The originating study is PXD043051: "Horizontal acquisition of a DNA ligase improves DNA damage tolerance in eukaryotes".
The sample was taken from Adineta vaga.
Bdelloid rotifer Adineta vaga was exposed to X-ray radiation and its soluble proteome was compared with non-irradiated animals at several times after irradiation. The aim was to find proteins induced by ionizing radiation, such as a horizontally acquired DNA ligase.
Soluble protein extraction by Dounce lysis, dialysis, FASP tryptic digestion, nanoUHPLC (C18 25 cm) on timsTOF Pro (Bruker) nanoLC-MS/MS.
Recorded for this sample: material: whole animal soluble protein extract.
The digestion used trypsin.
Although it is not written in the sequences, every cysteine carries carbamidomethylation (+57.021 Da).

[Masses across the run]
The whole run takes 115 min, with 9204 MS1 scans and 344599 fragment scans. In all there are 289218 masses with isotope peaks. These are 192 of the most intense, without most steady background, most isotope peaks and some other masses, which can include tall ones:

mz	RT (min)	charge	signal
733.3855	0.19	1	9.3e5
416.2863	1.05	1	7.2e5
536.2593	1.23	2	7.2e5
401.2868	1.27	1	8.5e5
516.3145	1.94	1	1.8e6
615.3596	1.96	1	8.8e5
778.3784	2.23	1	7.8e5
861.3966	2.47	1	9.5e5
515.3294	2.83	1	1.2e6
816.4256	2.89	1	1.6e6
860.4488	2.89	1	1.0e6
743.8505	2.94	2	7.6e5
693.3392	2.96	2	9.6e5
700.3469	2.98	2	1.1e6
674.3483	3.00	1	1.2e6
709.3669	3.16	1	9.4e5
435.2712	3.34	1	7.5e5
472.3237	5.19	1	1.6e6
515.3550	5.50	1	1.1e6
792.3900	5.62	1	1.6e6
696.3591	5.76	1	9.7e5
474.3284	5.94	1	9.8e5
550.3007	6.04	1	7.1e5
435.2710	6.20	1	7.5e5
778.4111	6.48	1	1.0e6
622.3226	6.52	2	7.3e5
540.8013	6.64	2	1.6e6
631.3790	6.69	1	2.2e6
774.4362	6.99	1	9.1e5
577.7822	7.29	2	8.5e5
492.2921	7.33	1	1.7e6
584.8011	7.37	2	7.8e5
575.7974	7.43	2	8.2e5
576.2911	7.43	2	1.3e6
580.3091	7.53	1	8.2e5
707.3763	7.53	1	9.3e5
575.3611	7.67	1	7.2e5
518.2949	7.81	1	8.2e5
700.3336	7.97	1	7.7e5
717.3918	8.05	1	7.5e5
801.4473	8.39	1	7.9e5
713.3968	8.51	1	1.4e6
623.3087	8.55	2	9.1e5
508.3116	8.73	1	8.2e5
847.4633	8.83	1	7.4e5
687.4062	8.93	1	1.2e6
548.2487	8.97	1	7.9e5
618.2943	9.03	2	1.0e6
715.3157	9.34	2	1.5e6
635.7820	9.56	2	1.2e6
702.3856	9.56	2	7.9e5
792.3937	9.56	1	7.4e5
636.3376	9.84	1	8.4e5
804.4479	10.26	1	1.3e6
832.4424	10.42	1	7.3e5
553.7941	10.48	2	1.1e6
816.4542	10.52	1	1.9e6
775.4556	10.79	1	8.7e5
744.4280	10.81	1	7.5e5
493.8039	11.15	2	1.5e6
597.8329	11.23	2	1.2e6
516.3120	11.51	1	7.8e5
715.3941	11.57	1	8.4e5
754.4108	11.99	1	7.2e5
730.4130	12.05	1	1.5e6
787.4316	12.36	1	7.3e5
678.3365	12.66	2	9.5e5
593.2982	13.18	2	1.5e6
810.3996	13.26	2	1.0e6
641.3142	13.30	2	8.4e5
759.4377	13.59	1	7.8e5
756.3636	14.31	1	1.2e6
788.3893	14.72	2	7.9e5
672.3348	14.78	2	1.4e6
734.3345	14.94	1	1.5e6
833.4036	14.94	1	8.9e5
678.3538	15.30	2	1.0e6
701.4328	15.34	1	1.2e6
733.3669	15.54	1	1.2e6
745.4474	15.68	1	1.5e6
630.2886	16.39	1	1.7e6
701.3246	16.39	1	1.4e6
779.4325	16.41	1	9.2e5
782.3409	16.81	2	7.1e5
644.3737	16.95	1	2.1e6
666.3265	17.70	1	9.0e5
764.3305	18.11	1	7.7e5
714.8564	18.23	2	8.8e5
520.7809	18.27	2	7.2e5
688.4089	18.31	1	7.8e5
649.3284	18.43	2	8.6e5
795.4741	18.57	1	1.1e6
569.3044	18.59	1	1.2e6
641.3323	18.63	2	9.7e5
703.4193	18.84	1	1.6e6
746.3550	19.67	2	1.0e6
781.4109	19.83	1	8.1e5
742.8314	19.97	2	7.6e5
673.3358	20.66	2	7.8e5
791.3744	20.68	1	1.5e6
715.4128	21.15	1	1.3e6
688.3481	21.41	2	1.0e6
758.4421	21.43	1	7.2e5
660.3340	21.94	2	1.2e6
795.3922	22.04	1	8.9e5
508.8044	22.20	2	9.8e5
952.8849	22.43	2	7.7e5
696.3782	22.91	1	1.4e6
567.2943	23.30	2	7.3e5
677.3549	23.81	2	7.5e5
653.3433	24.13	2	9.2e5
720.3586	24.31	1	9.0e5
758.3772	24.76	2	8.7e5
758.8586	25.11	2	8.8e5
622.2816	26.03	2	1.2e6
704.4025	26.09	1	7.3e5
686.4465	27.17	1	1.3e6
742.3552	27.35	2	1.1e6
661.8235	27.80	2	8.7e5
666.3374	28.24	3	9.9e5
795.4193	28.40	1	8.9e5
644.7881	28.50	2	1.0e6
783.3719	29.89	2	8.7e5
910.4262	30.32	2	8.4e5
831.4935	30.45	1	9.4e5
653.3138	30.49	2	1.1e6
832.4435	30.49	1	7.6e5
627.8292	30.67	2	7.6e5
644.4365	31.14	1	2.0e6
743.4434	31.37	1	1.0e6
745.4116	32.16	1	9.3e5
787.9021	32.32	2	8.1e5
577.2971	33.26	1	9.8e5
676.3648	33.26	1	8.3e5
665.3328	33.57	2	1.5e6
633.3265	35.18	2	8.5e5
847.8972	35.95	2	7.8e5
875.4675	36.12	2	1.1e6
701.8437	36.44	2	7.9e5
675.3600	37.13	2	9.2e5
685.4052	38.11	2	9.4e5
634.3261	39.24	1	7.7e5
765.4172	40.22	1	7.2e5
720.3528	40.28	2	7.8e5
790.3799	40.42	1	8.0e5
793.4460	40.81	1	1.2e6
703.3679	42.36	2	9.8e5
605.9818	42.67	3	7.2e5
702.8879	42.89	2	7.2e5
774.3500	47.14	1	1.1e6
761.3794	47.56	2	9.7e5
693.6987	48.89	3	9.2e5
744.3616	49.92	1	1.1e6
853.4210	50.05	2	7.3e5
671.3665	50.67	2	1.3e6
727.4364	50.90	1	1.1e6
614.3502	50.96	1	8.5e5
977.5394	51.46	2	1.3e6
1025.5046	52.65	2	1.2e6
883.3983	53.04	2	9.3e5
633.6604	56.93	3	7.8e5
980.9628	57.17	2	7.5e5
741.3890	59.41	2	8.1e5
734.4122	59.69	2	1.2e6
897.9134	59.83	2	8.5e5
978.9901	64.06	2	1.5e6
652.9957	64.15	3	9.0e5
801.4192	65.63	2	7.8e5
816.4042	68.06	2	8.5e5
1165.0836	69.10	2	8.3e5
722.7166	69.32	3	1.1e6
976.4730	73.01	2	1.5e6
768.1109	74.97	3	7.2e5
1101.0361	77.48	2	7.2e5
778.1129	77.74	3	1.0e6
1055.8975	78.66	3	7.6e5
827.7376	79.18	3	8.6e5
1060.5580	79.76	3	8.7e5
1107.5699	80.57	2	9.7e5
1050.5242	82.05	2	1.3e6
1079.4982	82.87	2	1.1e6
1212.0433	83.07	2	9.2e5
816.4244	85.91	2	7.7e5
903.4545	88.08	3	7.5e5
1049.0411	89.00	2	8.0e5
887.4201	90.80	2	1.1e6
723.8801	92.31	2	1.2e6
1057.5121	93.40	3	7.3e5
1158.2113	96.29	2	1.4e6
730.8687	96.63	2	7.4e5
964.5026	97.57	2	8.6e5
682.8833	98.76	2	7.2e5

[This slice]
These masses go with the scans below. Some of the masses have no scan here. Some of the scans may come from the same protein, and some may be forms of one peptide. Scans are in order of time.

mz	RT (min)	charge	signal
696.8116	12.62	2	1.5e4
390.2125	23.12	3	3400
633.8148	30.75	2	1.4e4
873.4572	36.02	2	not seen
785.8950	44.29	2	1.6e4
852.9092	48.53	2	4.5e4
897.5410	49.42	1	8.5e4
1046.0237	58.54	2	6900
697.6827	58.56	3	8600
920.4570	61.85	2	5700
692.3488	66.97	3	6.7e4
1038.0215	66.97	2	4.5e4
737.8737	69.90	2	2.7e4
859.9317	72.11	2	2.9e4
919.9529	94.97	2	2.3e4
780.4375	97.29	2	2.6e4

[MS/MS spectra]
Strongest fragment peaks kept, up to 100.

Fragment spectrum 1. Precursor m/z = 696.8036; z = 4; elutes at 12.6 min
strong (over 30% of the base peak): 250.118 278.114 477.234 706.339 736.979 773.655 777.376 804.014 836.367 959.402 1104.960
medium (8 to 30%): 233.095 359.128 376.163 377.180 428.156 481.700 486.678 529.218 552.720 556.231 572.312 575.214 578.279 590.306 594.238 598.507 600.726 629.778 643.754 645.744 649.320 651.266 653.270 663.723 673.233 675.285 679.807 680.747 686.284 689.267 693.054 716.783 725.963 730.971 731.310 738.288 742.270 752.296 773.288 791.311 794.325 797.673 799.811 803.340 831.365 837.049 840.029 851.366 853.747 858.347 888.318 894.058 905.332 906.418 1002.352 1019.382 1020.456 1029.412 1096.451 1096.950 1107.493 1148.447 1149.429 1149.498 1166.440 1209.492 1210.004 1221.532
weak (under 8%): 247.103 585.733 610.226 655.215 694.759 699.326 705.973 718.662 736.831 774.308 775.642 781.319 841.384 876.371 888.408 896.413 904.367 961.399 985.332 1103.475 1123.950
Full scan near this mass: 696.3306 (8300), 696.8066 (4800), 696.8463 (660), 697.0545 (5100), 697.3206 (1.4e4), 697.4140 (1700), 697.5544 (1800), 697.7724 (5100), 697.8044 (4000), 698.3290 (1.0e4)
Proposed peptide: unknown

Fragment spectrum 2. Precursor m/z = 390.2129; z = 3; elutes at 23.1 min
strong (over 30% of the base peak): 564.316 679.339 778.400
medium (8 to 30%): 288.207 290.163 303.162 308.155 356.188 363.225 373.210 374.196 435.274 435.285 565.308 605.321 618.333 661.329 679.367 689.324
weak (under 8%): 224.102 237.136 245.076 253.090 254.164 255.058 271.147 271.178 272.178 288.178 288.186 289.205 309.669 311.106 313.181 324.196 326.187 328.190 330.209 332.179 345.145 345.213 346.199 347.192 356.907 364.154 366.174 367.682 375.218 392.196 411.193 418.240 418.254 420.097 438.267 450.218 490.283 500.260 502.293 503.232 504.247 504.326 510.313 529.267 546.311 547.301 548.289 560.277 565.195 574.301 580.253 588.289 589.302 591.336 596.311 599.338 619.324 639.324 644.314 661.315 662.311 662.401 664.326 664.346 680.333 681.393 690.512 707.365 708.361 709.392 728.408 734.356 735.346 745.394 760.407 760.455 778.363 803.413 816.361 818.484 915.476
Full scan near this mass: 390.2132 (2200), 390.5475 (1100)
Proposed peptide: RPHVDEFLR 99%
Protein: protein-serine/threonine phosphatase (EDS130_LOCUS19038, A0A814MQE7, Adineta ricciae)
Matched peaks: 237.136: b2-NH3 | 245.076: DE internal | 254.164: b2 | 271.178: y2-NH3 | 288.207: y2 | 303.162: b5 2+ | 363.225: a3 | 367.682: b6 2+ | 373.210: b3-H2O | 374.196: b3-NH3 | 418.240: y3-NH3 | 435.274: y3 | 490.283: b4 | 546.311: y4-H2O | 564.316: y4 | 588.289: b5-NH3 | 605.321: b5 | 661.329: y5-H2O | 662.311: y5-NH3 | 679.339: y5 | 734.356: b6 | 760.407: y6-H2O | 778.400: y6 | 915.476: y7

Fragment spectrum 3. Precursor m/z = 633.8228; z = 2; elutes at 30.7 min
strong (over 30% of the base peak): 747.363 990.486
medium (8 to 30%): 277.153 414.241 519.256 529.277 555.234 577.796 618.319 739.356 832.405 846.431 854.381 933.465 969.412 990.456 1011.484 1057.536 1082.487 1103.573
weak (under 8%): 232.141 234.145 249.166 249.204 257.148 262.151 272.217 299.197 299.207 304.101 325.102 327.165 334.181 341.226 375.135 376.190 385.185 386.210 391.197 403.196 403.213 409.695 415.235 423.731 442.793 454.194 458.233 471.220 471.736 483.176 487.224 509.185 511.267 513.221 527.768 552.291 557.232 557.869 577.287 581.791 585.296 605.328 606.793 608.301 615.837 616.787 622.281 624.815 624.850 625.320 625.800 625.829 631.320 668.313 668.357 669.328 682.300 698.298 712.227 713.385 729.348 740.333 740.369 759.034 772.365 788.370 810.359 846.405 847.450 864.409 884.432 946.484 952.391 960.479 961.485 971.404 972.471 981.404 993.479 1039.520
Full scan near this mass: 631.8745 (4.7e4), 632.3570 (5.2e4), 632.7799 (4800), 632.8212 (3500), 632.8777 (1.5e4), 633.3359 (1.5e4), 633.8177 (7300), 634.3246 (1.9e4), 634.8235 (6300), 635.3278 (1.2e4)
Proposed peptide: YLGSVEVQESR 99%
Protein: PID domain-containing protein (EDS130_LOCUS30485, A0A813SJB4, Adineta ricciae)
Matched peaks: 262.151: y2 | 277.153: b2 | 334.181: b3 | 391.197: y3 | 403.196: b4-H2O | 458.233: y8-H2O 2+ | 487.224: y9-NH3 2+ | 519.256: y4 | 552.291: y10 2+ | 618.319: y5 | 624.815: precursor-H2O 2+ | 631.320: b6-H2O | 729.348: y6-H2O | 747.363: y6 | 846.431: y7 | 933.465: y8 | 972.471: y9-H2O | 990.486: y9 | 1103.573: y10

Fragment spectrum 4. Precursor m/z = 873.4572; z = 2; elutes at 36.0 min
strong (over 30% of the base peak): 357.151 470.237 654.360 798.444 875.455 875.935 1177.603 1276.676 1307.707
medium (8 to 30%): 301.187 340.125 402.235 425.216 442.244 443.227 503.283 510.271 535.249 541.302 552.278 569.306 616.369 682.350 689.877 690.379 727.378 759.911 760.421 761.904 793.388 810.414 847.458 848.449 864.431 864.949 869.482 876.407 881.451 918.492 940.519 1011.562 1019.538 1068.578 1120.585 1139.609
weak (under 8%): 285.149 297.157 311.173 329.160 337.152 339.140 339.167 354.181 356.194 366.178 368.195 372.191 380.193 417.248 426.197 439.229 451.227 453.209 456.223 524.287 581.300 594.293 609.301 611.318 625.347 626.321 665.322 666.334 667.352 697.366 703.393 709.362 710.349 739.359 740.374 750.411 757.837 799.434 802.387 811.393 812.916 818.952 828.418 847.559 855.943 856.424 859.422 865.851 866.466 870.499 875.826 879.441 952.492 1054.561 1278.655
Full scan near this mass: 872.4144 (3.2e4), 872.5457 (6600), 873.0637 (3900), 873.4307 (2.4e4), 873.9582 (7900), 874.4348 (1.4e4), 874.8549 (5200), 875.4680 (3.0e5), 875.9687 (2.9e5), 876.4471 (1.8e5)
Proposed peptide: NNQIVGTTASGSLTTPGK 99%
Protein: Uncharacterized protein (IZO911_LOCUS2019, A0A813MK94, Adineta steineri)
Matched peaks: 301.187: y3 | 329.160: a3 | 339.140: b3-H2O | 340.125: b3-NH3 | 356.194: NQI internal | 357.151: b3 | 402.235: y4 | 442.244: a4 | 453.209: b4-NH3 | 470.237: b4 | 503.283: y5 | 510.271: y11 2+ | 552.278: b5-NH3 | 569.306: b5 | 609.301: b6-NH3 | 616.369: y6 | 626.321: b6 | 703.393: y7 | 709.362: b7-H2O | 710.349: b7-NH3 | 727.378: b7 | 750.411: y16-H2O 2+ | 760.421: y8 | 810.414: b8-H2O | 811.393: b8-NH3 | 828.418: b8 | 847.458: y9 | 864.949: precursor-NH3 2+ | 881.451: b9-H2O | 918.492: y10 | 1019.538: y11 | 1120.585: y12 | 1177.603: y13 | 1276.676: y14

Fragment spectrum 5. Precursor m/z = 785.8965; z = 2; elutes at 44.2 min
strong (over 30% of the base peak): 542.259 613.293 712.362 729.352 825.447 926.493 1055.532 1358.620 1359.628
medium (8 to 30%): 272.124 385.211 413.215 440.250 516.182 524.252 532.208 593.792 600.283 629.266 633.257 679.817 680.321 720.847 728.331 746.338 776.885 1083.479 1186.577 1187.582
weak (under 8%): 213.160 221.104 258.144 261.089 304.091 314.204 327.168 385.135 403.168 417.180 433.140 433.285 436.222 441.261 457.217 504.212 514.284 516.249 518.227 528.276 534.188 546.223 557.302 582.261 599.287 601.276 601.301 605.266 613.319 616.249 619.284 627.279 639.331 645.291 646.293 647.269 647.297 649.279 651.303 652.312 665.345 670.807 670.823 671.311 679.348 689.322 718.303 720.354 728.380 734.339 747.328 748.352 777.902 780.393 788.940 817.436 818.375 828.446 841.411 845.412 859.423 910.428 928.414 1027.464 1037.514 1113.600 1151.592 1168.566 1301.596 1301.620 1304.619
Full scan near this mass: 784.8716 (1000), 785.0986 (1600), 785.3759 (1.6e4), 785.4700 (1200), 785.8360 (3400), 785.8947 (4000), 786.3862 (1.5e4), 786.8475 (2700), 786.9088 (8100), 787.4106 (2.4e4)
Proposed peptide: IVGDMETIVAEHEK 99%
Protein: Uncharacterized protein (IZO911_LOCUS2019, A0A813MK94, Adineta steineri)
Matched peaks: 213.160: b2 | 258.144: y2-H2O | 261.089: ME internal | 272.124: VGD internal | 385.211: b4 | 413.215: y3 | 433.140: GDME internal | 516.249: b5 | 524.252: y4-H2O | 528.276: y9 2+ | 542.259: y4 | 593.792: y10 2+ | 613.293: y5 | 627.279: b6-H2O | 645.291: b6 | 651.303: y11 2+ | 670.807: y12-H2O 2+ | 671.311: y12-H2O 2+ isotope | 679.817: y12 2+ | 680.321: y12 2+ isotope | 712.362: y6 | 728.331: b7-H2O | 729.352: y13 2+ | 746.338: b7 | 776.885: precursor-H2O 2+ | 825.447: y7 | 841.411: b8-H2O | 859.423: b8 | 926.493: y8 | 1055.532: y9 | 1168.566: y10-H2O | 1186.577: y10 | 1187.582: y10 isotope | 1301.596: y11 | 1358.620: y12 | 1359.628: y12 isotope

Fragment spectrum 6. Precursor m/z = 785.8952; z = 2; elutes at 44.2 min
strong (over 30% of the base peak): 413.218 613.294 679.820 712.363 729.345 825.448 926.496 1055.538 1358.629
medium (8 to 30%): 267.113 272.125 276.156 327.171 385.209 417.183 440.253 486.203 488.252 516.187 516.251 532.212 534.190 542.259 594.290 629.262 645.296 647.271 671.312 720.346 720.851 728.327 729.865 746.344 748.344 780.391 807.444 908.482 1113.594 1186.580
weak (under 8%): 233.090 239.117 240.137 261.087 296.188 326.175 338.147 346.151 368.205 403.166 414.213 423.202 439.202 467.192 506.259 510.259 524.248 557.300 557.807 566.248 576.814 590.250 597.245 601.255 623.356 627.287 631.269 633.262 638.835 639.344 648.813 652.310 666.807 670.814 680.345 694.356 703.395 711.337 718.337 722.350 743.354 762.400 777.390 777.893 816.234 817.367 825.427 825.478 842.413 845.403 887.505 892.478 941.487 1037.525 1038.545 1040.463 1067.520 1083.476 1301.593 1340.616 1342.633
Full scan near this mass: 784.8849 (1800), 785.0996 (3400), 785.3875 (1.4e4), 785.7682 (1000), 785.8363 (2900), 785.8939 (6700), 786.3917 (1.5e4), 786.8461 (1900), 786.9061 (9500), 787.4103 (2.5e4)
The same precursor as scan 5 and at about the same time. The peaks in common include that scan's y6, y7, y8, y9, y10, y12, y12 2+ and y13 2+.
Proposed peptide: IVGDMETIVAEHEK 99%
Protein: Uncharacterized protein (IZO911_LOCUS2019, A0A813MK94, Adineta steineri)
Matched peaks: 272.125: VGD internal | 276.156: y2 | 338.147: AEH internal | 385.209: b4 | 403.166: VGDM internal | 413.218: y3 | 467.192: AEHE internal | 488.252: a5 | 516.251: b5 | 524.248: y4-H2O | 542.259: y4 | 613.294: y5 | 627.287: b6-H2O | 645.296: b6 | 670.814: y12-H2O 2+ | 671.312: y12-NH3 2+ | 679.820: y12 2+ | 694.356: y6-H2O | 712.363: y6 | 720.346: y13-H2O 2+ | 720.851: y13-H2O 2+ isotope | 728.327: b7-H2O | 729.345: y13 2+ | 746.344: b7 | 807.444: y7-H2O | 825.448: y7 | 908.482: y8-H2O | 926.496: y8 | 1037.525: y9-H2O | 1055.538: y9 | 1186.580: y10 | 1340.616: y12-H2O | 1358.629: y12

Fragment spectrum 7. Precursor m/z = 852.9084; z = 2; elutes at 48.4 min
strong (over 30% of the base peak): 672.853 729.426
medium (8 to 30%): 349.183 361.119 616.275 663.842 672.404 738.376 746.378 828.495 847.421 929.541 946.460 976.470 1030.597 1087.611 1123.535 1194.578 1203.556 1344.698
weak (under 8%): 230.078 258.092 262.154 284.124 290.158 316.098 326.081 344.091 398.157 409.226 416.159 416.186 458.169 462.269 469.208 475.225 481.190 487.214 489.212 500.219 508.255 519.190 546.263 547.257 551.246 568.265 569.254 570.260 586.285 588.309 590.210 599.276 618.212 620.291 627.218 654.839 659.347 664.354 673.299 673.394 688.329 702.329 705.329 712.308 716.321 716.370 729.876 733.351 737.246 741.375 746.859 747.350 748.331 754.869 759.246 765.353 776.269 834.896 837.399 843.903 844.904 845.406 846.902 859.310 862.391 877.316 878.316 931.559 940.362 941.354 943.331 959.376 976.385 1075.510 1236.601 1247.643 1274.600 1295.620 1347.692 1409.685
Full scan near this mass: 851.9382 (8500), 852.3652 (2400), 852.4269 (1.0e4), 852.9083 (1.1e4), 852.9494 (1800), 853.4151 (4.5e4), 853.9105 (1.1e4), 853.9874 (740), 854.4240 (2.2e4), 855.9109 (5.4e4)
Proposed peptide: NDMPCGTTVGPIISSR 65% or NDMPCGTTVGPILSSR 35%
Protein: Aspartyl aminopeptidase (EDS130_LOCUS5448, A0A813T6C8, Adineta ricciae)
Matched peaks (top candidate): 230.078: b2 | 258.092: PC internal | 262.154: y2 | 344.091: b3-NH3 | 349.183: y3 | 361.119: b3 | 416.159: PCGT internal | 458.169: b4 | 462.269: y4 | 590.210: a5 | 616.275: PCGTTV internal | 618.212: b5 | 663.842: y13-H2O 2+ | 672.404: y6 | 672.853: y13 2+ | 729.426: y7 | 738.376: y14 2+ | 759.246: b7-NH3 | 776.269: b7 | 828.495: y8 | 843.903: precursor-H2O 2+ | 859.310: b8-H2O | 877.316: b8 | 878.316: b8 isotope | 929.541: y9 | 959.376: b9-NH3 | 976.385: b9 | 1030.597: y10 | 1087.611: y11 | 1247.643: y12 | 1344.698: y13

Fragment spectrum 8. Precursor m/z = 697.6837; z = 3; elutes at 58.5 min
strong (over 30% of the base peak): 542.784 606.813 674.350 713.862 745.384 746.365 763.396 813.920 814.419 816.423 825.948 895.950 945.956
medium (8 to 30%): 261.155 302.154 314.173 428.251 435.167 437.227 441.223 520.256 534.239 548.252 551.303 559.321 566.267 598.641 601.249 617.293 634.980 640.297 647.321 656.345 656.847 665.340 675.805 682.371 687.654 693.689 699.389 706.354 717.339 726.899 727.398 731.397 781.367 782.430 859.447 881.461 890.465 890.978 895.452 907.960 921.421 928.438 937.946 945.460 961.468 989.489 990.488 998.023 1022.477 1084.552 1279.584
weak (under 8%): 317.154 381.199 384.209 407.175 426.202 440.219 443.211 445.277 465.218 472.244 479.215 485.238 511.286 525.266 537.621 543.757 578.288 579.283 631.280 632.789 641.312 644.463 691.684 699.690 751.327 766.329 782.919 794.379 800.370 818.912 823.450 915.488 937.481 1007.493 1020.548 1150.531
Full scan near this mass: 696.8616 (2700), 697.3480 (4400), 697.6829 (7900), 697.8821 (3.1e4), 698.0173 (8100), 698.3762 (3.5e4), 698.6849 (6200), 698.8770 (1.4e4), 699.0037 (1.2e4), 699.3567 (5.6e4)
Proposed peptide: LGMYTVDVGAPQLSM(+15.99)HSIR 99%
Protein: Aspartyl aminopeptidase (EDS130_LOCUS5448, A0A813T6C8, Adineta ricciae)
Matched peaks: 302.154: b3 | 314.173: VDV internal | 437.227: a4 | 465.218: b4 | 479.215: YTVD internal | 542.784: y9 2+ | 548.252: b5-H2O | 566.267: b5 | 606.813: y11 2+ | 647.321: b6-H2O | 656.345: y12 2+ | 656.847: y12 2+ isotope | 665.340: b6 | 682.371: y6-CH4SO | 691.684: precursor-H2O 3+ | 713.862: y13 2+ | 731.397: y14-CH4SO 2+ | 746.365: y6 | 763.396: y14 2+ | 813.920: y15 2+ | 814.419: y15 2+ isotope | 859.447: y7 | 895.452: y16 2+ | 989.489: y18 2+ | 1007.493: b10 | 1084.552: y9

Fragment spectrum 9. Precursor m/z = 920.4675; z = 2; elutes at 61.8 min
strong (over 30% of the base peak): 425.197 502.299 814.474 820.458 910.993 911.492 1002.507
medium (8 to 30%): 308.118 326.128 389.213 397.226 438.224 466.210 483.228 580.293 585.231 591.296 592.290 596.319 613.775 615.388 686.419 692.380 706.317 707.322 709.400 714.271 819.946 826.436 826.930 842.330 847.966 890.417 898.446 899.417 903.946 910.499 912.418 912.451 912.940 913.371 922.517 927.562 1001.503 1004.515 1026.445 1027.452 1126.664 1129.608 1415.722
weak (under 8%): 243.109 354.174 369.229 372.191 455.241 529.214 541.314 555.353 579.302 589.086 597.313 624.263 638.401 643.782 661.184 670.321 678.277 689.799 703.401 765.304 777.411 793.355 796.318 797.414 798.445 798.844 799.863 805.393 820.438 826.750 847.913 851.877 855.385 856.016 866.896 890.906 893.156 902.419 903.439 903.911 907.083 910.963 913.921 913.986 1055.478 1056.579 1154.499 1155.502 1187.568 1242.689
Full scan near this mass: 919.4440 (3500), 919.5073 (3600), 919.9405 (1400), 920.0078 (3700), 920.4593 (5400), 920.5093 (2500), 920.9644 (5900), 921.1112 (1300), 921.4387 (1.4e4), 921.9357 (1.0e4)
Proposed peptide: GMHVCEQAIQALLNQK 99%
Protein: PID domain-containing protein (EDS130_LOCUS30485, A0A813SJB4, Adineta ricciae)
Matched peaks: 308.118: b3-H2O | 326.128: b3 | 372.191: y3-NH3 | 389.213: y3 | 425.197: b4 | 502.299: y4 | 585.231: b5 | 615.388: y5 | 686.419: y6 | 714.271: b6 | 814.474: y7 | 826.436: y14 2+ | 842.330: b7 | 913.371: b8 | 927.562: y8 | 1026.445: b9 | 1126.664: y10 | 1154.499: b10 | 1155.502: b10 isotope | 1415.722: y12

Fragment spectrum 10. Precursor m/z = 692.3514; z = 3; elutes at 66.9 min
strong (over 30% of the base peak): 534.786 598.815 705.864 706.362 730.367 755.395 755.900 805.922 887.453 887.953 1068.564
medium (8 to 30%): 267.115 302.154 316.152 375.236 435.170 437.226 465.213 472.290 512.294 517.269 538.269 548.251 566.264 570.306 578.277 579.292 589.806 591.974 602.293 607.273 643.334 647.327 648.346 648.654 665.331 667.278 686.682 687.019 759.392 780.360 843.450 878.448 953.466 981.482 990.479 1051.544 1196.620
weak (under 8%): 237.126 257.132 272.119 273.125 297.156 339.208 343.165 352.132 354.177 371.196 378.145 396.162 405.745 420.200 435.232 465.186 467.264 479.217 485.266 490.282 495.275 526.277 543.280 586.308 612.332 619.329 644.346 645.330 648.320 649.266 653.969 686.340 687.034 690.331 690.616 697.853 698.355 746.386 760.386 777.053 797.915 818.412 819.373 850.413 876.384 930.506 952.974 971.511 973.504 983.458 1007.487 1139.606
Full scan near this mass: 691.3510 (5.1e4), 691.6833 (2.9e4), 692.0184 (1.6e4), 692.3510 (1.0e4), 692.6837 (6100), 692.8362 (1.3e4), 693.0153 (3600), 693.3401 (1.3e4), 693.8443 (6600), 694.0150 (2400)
Compared with scan 8, the neutral mass is about 16.00 Da lighter. The peaks in common include that scan's b3, b4, b5, b6 and b10. Moved by the same mass, divided by the ion's charge: that scan's y6 to 730.367, y7 to 843.450, y9 to 1068.564, y9 2+ to 534.786, y11 2+ to 598.815.
Proposed peptide: LGMYTVDVGAPQLSMHSIR 99%
Protein: Aspartyl aminopeptidase (EDS130_LOCUS5448, A0A813T6C8, Adineta ricciae)
Matched peaks: 297.156: APQ internal | 302.154: b3 | 316.152: TVD internal | 343.165: DVGA internal | 352.132: GMY internal | 354.177: GAPQ internal | 371.196: VDVG internal | 375.236: y3 | 396.162: MYT internal | 465.213: b4 | 479.217: YTVD internal | 512.294: y4 | 526.277: y9-NH3 2+ | 534.786: y9 2+ | 538.269: a5 | 548.251: b5-H2O | 566.264: b5 | 570.306: y10 2+ | 589.806: y11-H2O 2+ | 591.974: y16 3+ | 598.815: y11 2+ | 643.334: y5 | 647.327: b6-H2O | 648.346: y12 2+ | 665.331: b6 | 686.682: precursor-NH3 3+ | 687.019: precursor-NH3 3+ isotope | 705.864: y13 2+ | 706.362: y13 2+ isotope | 730.367: y6 | 746.386: y14-H2O 2+ | 755.395: y14 2+ | 755.900: y14 2+ isotope | 780.360: b7 | 805.922: y15 2+ | 843.450: y7 | 878.448: y16-H2O 2+ | 887.453: y16 2+ | 887.953: y16 2+ isotope | 952.974: y17 2+ | 971.511: y8 | 981.482: y18 2+ | 1007.487: b10 | 1051.544: y9-NH3 | 1068.564: y9 | 1139.606: y10 | 1196.620: y11

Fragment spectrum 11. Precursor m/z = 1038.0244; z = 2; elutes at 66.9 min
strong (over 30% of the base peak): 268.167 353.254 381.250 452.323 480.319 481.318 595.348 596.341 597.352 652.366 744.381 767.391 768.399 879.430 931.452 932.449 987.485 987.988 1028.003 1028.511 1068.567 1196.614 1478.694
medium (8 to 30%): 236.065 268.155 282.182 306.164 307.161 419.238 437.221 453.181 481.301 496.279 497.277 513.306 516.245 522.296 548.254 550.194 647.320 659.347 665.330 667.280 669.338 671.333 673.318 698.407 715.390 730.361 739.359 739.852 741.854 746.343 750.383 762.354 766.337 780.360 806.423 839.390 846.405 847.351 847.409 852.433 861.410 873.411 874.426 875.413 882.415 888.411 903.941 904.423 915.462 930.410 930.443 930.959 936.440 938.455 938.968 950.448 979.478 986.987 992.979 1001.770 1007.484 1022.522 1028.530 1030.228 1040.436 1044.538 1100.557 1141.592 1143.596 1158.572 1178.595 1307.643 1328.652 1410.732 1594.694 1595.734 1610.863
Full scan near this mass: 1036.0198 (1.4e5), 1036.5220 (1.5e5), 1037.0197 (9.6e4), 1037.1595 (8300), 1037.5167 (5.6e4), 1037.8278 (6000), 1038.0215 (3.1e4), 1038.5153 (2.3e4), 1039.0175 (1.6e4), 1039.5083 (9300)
Same neutral mass as scan 10, at another charge and at about the same time. The peaks in common include that scan's b6, b7, b10, y6, y9 and y11.
Proposed peptide: LGMYTVDVGAPQLSMHSIR 90%
Protein: Aspartyl aminopeptidase (EDS130_LOCUS5448, A0A813T6C8, Adineta ricciae)
Matched peaks: 548.254: b5-H2O | 647.320: b6-H2O | 665.330: b6 | 730.361: y6 | 762.354: b7-H2O | 780.360: b7 | 861.410: b8-H2O | 879.430: b8 | 936.440: b9 | 1007.484: b10 | 1068.567: y9 | 1178.595: y11-H2O | 1196.614: y11 | 1328.652: b13-NH3 | 1410.732: y13 | 1610.863: y15

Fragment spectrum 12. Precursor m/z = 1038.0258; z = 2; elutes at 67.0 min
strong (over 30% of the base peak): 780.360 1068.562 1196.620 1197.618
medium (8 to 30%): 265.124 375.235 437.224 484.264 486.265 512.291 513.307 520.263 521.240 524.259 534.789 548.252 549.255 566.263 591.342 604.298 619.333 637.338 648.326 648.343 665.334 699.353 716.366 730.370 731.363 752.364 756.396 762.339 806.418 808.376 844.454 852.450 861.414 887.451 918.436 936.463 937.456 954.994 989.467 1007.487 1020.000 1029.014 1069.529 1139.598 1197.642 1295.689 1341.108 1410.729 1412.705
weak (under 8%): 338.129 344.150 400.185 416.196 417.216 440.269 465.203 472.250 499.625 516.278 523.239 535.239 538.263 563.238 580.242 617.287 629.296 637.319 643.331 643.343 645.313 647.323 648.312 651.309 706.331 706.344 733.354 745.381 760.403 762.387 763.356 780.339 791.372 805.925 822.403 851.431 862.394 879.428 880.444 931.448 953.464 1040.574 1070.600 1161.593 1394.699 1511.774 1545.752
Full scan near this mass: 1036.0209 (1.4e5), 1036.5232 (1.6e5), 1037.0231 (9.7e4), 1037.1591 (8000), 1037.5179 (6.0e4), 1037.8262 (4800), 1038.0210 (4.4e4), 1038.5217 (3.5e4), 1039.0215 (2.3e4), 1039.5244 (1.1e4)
Same precursor as scan 11 and at about the same time. Shared peaks include scan 11's b6, b7, b8, b10, y6, y9, y11 and y13.
Proposed peptide: LGMYTVDVGAPQLSMHSIR 99%
Protein: Aspartyl aminopeptidase (EDS130_LOCUS5448, A0A813T6C8, Adineta ricciae)
Matched peaks: 375.235: y3 | 512.291: y4 | 534.789: y9 2+ | 548.252: b5-H2O | 566.263: b5 | 637.338: a6 | 643.331: y5 | 647.323: b6-H2O | 648.343: y12 2+ | 665.334: b6 | 730.370: y6 | 752.364: a7 | 780.360: b7 | 805.925: y15 2+ | 851.431: a8 | 861.414: b8-H2O | 879.428: b8 | 887.451: y16 2+ | 918.436: b9-H2O | 989.467: b10-H2O | 1007.487: b10 | 1029.014: precursor-H2O 2+ | 1068.562: y9 | 1139.598: y10 | 1196.620: y11 | 1197.618: y11 isotope | 1295.689: y12 | 1410.729: y13 | 1545.752: b15-H2O

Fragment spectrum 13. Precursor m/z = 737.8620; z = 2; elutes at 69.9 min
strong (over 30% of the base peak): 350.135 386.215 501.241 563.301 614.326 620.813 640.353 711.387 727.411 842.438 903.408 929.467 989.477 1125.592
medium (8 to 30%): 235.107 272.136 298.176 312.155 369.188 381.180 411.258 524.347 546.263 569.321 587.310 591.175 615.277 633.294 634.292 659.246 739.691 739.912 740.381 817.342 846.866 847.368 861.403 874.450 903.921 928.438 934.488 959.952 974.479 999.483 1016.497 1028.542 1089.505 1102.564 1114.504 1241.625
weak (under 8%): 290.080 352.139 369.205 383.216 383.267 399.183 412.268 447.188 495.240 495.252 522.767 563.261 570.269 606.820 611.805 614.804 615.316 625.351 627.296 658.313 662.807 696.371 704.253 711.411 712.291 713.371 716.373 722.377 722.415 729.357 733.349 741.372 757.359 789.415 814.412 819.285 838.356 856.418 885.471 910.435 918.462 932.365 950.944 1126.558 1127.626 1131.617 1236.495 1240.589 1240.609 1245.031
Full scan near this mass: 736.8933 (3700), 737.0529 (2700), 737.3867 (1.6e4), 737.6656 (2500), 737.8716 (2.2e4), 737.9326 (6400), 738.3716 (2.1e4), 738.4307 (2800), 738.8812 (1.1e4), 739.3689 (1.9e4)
Proposed peptide: YADPVSDLLDPNR 99%
Protein: protein-serine/threonine phosphatase (EDS130_LOCUS19038, A0A814MQE7, Adineta ricciae)
Matched peaks: 235.107: b2 | 272.136: y2-NH3 | 312.155: DPV internal | 350.135: b3 | 369.188: y3-NH3 | 386.215: y3 | 447.188: b4 | 501.241: y4 | 546.263: b5 | 563.301: y10 2+ | 611.805: y11-H2O 2+ | 614.326: y5 | 615.277: b6-H2O | 620.813: y11 2+ | 633.294: b6 | 727.411: y6 | 729.357: precursor-NH3 2+ | 842.438: y7 | 861.403: b8 | 929.467: y8 | 974.479: b9 | 1028.542: y9 | 1089.505: b10 | 1125.592: y10 | 1240.609: y11

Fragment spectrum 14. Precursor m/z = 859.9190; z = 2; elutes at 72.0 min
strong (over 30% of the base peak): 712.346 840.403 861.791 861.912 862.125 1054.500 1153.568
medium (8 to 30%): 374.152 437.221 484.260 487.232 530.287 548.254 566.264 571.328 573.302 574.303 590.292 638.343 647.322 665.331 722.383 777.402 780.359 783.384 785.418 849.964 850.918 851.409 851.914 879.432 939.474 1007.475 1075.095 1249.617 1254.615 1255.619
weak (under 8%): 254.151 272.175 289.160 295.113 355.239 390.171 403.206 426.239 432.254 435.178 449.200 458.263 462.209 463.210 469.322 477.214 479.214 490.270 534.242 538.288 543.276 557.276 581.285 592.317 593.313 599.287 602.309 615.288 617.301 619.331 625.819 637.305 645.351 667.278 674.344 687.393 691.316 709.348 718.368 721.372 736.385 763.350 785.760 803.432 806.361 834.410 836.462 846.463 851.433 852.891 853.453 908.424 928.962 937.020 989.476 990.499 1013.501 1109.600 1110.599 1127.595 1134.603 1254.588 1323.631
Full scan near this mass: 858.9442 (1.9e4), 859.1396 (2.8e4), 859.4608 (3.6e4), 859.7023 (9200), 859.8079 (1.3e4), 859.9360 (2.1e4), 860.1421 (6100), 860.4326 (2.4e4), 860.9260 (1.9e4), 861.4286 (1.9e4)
Against scan 10, this peptide measures about 356.21 Da lighter. The peaks in common include that scan's b5, b6, b7 and b10. Shifted by that mass: that scan's y6 to 374.152 (y3 here), y7 to 487.232 (y4 here), y8 to 615.288 (y5 here), y9 to 712.346 (y6 here), y10 to 783.384 (y7 here).
Proposed peptide: LGMYTVDVGAPQLSMH 99%
Protein: Aspartyl aminopeptidase (EDS130_LOCUS5448, A0A813T6C8, Adineta ricciae)
Matched peaks: 295.113: MY internal | 374.152: y3 | 479.214: YTVD internal | 487.232: y4 | 548.254: b5-H2O | 557.276: PQLSM internal | 566.264: b5 | 615.288: y5 | 647.322: b6-H2O | 665.331: b6 | 709.348: y13 2+ | 712.346: y6 | 780.359: b7 | 783.384: y7 | 840.403: y8 | 850.918: precursor-H2O 2+ | 851.409: precursor-NH3 2+ | 851.433: a8 | 851.914: precursor-NH3 2+ isotope | 879.432: b8 | 939.474: y9 | 989.476: b10-H2O | 1007.475: b10 | 1054.500: y10 | 1153.568: y11 | 1254.615: y12 | 1255.619: y12 isotope

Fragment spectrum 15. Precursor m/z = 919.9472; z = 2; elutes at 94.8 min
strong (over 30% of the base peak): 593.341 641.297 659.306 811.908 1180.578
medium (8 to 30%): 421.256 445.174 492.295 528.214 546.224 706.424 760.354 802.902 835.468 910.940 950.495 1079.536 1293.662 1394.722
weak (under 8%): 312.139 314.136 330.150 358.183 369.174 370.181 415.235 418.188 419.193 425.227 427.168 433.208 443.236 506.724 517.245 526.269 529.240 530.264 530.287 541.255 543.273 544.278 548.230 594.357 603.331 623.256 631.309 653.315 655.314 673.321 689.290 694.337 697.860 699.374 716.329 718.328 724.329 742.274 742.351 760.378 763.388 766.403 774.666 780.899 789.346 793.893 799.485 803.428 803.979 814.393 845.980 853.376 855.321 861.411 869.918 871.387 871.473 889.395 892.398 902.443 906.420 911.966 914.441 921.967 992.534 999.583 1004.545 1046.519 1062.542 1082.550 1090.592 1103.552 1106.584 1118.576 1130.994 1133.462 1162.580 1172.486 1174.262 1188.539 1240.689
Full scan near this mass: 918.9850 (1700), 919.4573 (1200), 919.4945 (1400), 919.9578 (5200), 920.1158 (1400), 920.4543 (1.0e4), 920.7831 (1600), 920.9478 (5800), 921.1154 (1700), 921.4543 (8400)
Proposed peptide: no reliable match

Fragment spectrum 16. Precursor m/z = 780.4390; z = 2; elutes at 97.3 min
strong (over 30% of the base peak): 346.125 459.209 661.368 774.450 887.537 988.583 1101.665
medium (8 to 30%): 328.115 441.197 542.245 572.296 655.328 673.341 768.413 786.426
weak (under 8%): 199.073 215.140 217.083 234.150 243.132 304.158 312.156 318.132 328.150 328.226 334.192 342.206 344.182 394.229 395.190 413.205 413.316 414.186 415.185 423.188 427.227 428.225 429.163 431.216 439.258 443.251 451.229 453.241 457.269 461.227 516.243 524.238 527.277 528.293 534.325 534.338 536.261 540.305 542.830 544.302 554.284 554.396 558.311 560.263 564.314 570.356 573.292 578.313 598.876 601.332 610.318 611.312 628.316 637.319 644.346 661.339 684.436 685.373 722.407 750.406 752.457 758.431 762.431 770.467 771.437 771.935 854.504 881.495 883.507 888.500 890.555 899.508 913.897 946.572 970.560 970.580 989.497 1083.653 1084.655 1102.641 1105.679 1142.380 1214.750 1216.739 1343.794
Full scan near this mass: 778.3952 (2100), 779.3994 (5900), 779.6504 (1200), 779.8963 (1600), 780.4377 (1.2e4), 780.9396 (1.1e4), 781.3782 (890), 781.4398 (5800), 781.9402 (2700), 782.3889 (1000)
Proposed peptide: DTELLTLIPIFER 99%
Protein: protein-serine/threonine phosphatase (EDS130_LOCUS19038, A0A814MQE7, Adineta ricciae)
Matched peaks: 199.073: b2-H2O | 215.140: LT internal | 217.083: b2 | 243.132: EL internal | 304.158: y2 | 318.132: a3 | 328.115: b3-H2O | 328.226: LLT internal | 344.182: TEL internal | 346.125: b3 | 431.216: a4 | 441.197: b4-H2O | 451.229: y3 | 457.269: TELL internal | 459.209: b4 | 542.830: y9-NH3 2+ | 544.302: a5 | 554.284: b5-H2O | 564.314: y4 | 572.296: b5 | 598.876: y10-H2O 2+ | 644.346: y5-NH3 | 655.328: b6-H2O | 661.368: y5 | 673.341: b6 | 758.431: a7 | 768.413: b7-H2O | 771.437: precursor-H2O 2+ | 771.935: precursor-H2O 2+ isotope | 774.450: y6 | 786.426: b7 | 881.495: b8-H2O | 887.537: y7 | 899.508: b8 | 970.580: y8-H2O | 988.583: y8 | 1083.653: y9-H2O | 1084.655: y9-H2O isotope | 1101.665: y9 | 1214.750: y10 | 1343.794: y11

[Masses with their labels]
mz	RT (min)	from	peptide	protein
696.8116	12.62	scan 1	unknown	-
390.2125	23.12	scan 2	RPHVDEFLR	protein-serine/threonine phosphatase (A0A814MQE7)
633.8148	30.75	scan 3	YLGSVEVQESR	PID domain-containing protein (A0A813SJB4)
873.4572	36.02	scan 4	NNQIVGTTASGSLTTPGK	Uncharacterized protein (A0A813MK94)
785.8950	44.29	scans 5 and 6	IVGDMETIVAEHEK	Uncharacterized protein (A0A813MK94)
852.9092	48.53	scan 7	NDMPCGTTVGPIISSR (I or L uncertain)	Aspartyl aminopeptidase (A0A813T6C8)
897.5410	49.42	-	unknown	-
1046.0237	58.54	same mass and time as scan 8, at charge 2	LGMYTVDVGAPQLSM(+15.99)HSIR	Aspartyl aminopeptidase (A0A813T6C8)
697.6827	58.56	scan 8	LGMYTVDVGAPQLSM(+15.99)HSIR	Aspartyl aminopeptidase (A0A813T6C8)
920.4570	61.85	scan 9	GMHVCEQAIQALLNQK	PID domain-containing protein (A0A813SJB4)
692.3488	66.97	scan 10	LGMYTVDVGAPQLSMHSIR	Aspartyl aminopeptidase (A0A813T6C8)
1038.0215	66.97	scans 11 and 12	LGMYTVDVGAPQLSMHSIR	Aspartyl aminopeptidase (A0A813T6C8)
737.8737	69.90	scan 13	YADPVSDLLDPNR	protein-serine/threonine phosphatase (A0A814MQE7)
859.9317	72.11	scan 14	LGMYTVDVGAPQLSMH	Aspartyl aminopeptidase (A0A813T6C8)
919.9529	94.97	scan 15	unknown	-
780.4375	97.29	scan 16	DTELLTLIPIFER	protein-serine/threonine phosphatase (A0A814MQE7)

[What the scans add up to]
- Scans 2, 13 and 16: 3 peptides of protein-serine/threonine phosphatase (EDS130_LOCUS19038, A0A814MQE7, Adineta ricciae). These scans cover residues 158-166, 184-196 and 257-269 of its 290 residues.
- Scans 3 and 9: 2 peptides of PID domain-containing protein (EDS130_LOCUS30485, A0A813SJB4, Adineta ricciae). These scans cover residues 132-158 of its 544 residues.
- Scans 4, 5 and 6: 2 peptides of Uncharacterized protein (IZO911_LOCUS2019, A0A813MK94, Adineta steineri). These scans cover residues 111-142 of its 163 residues.
- Scans 7, 8, 10, 11, 12 and 14: 3 peptides of Aspartyl aminopeptidase (EDS130_LOCUS5448, A0A813T6C8, Adineta ricciae). These scans cover residues 401-435 of its 466 residues.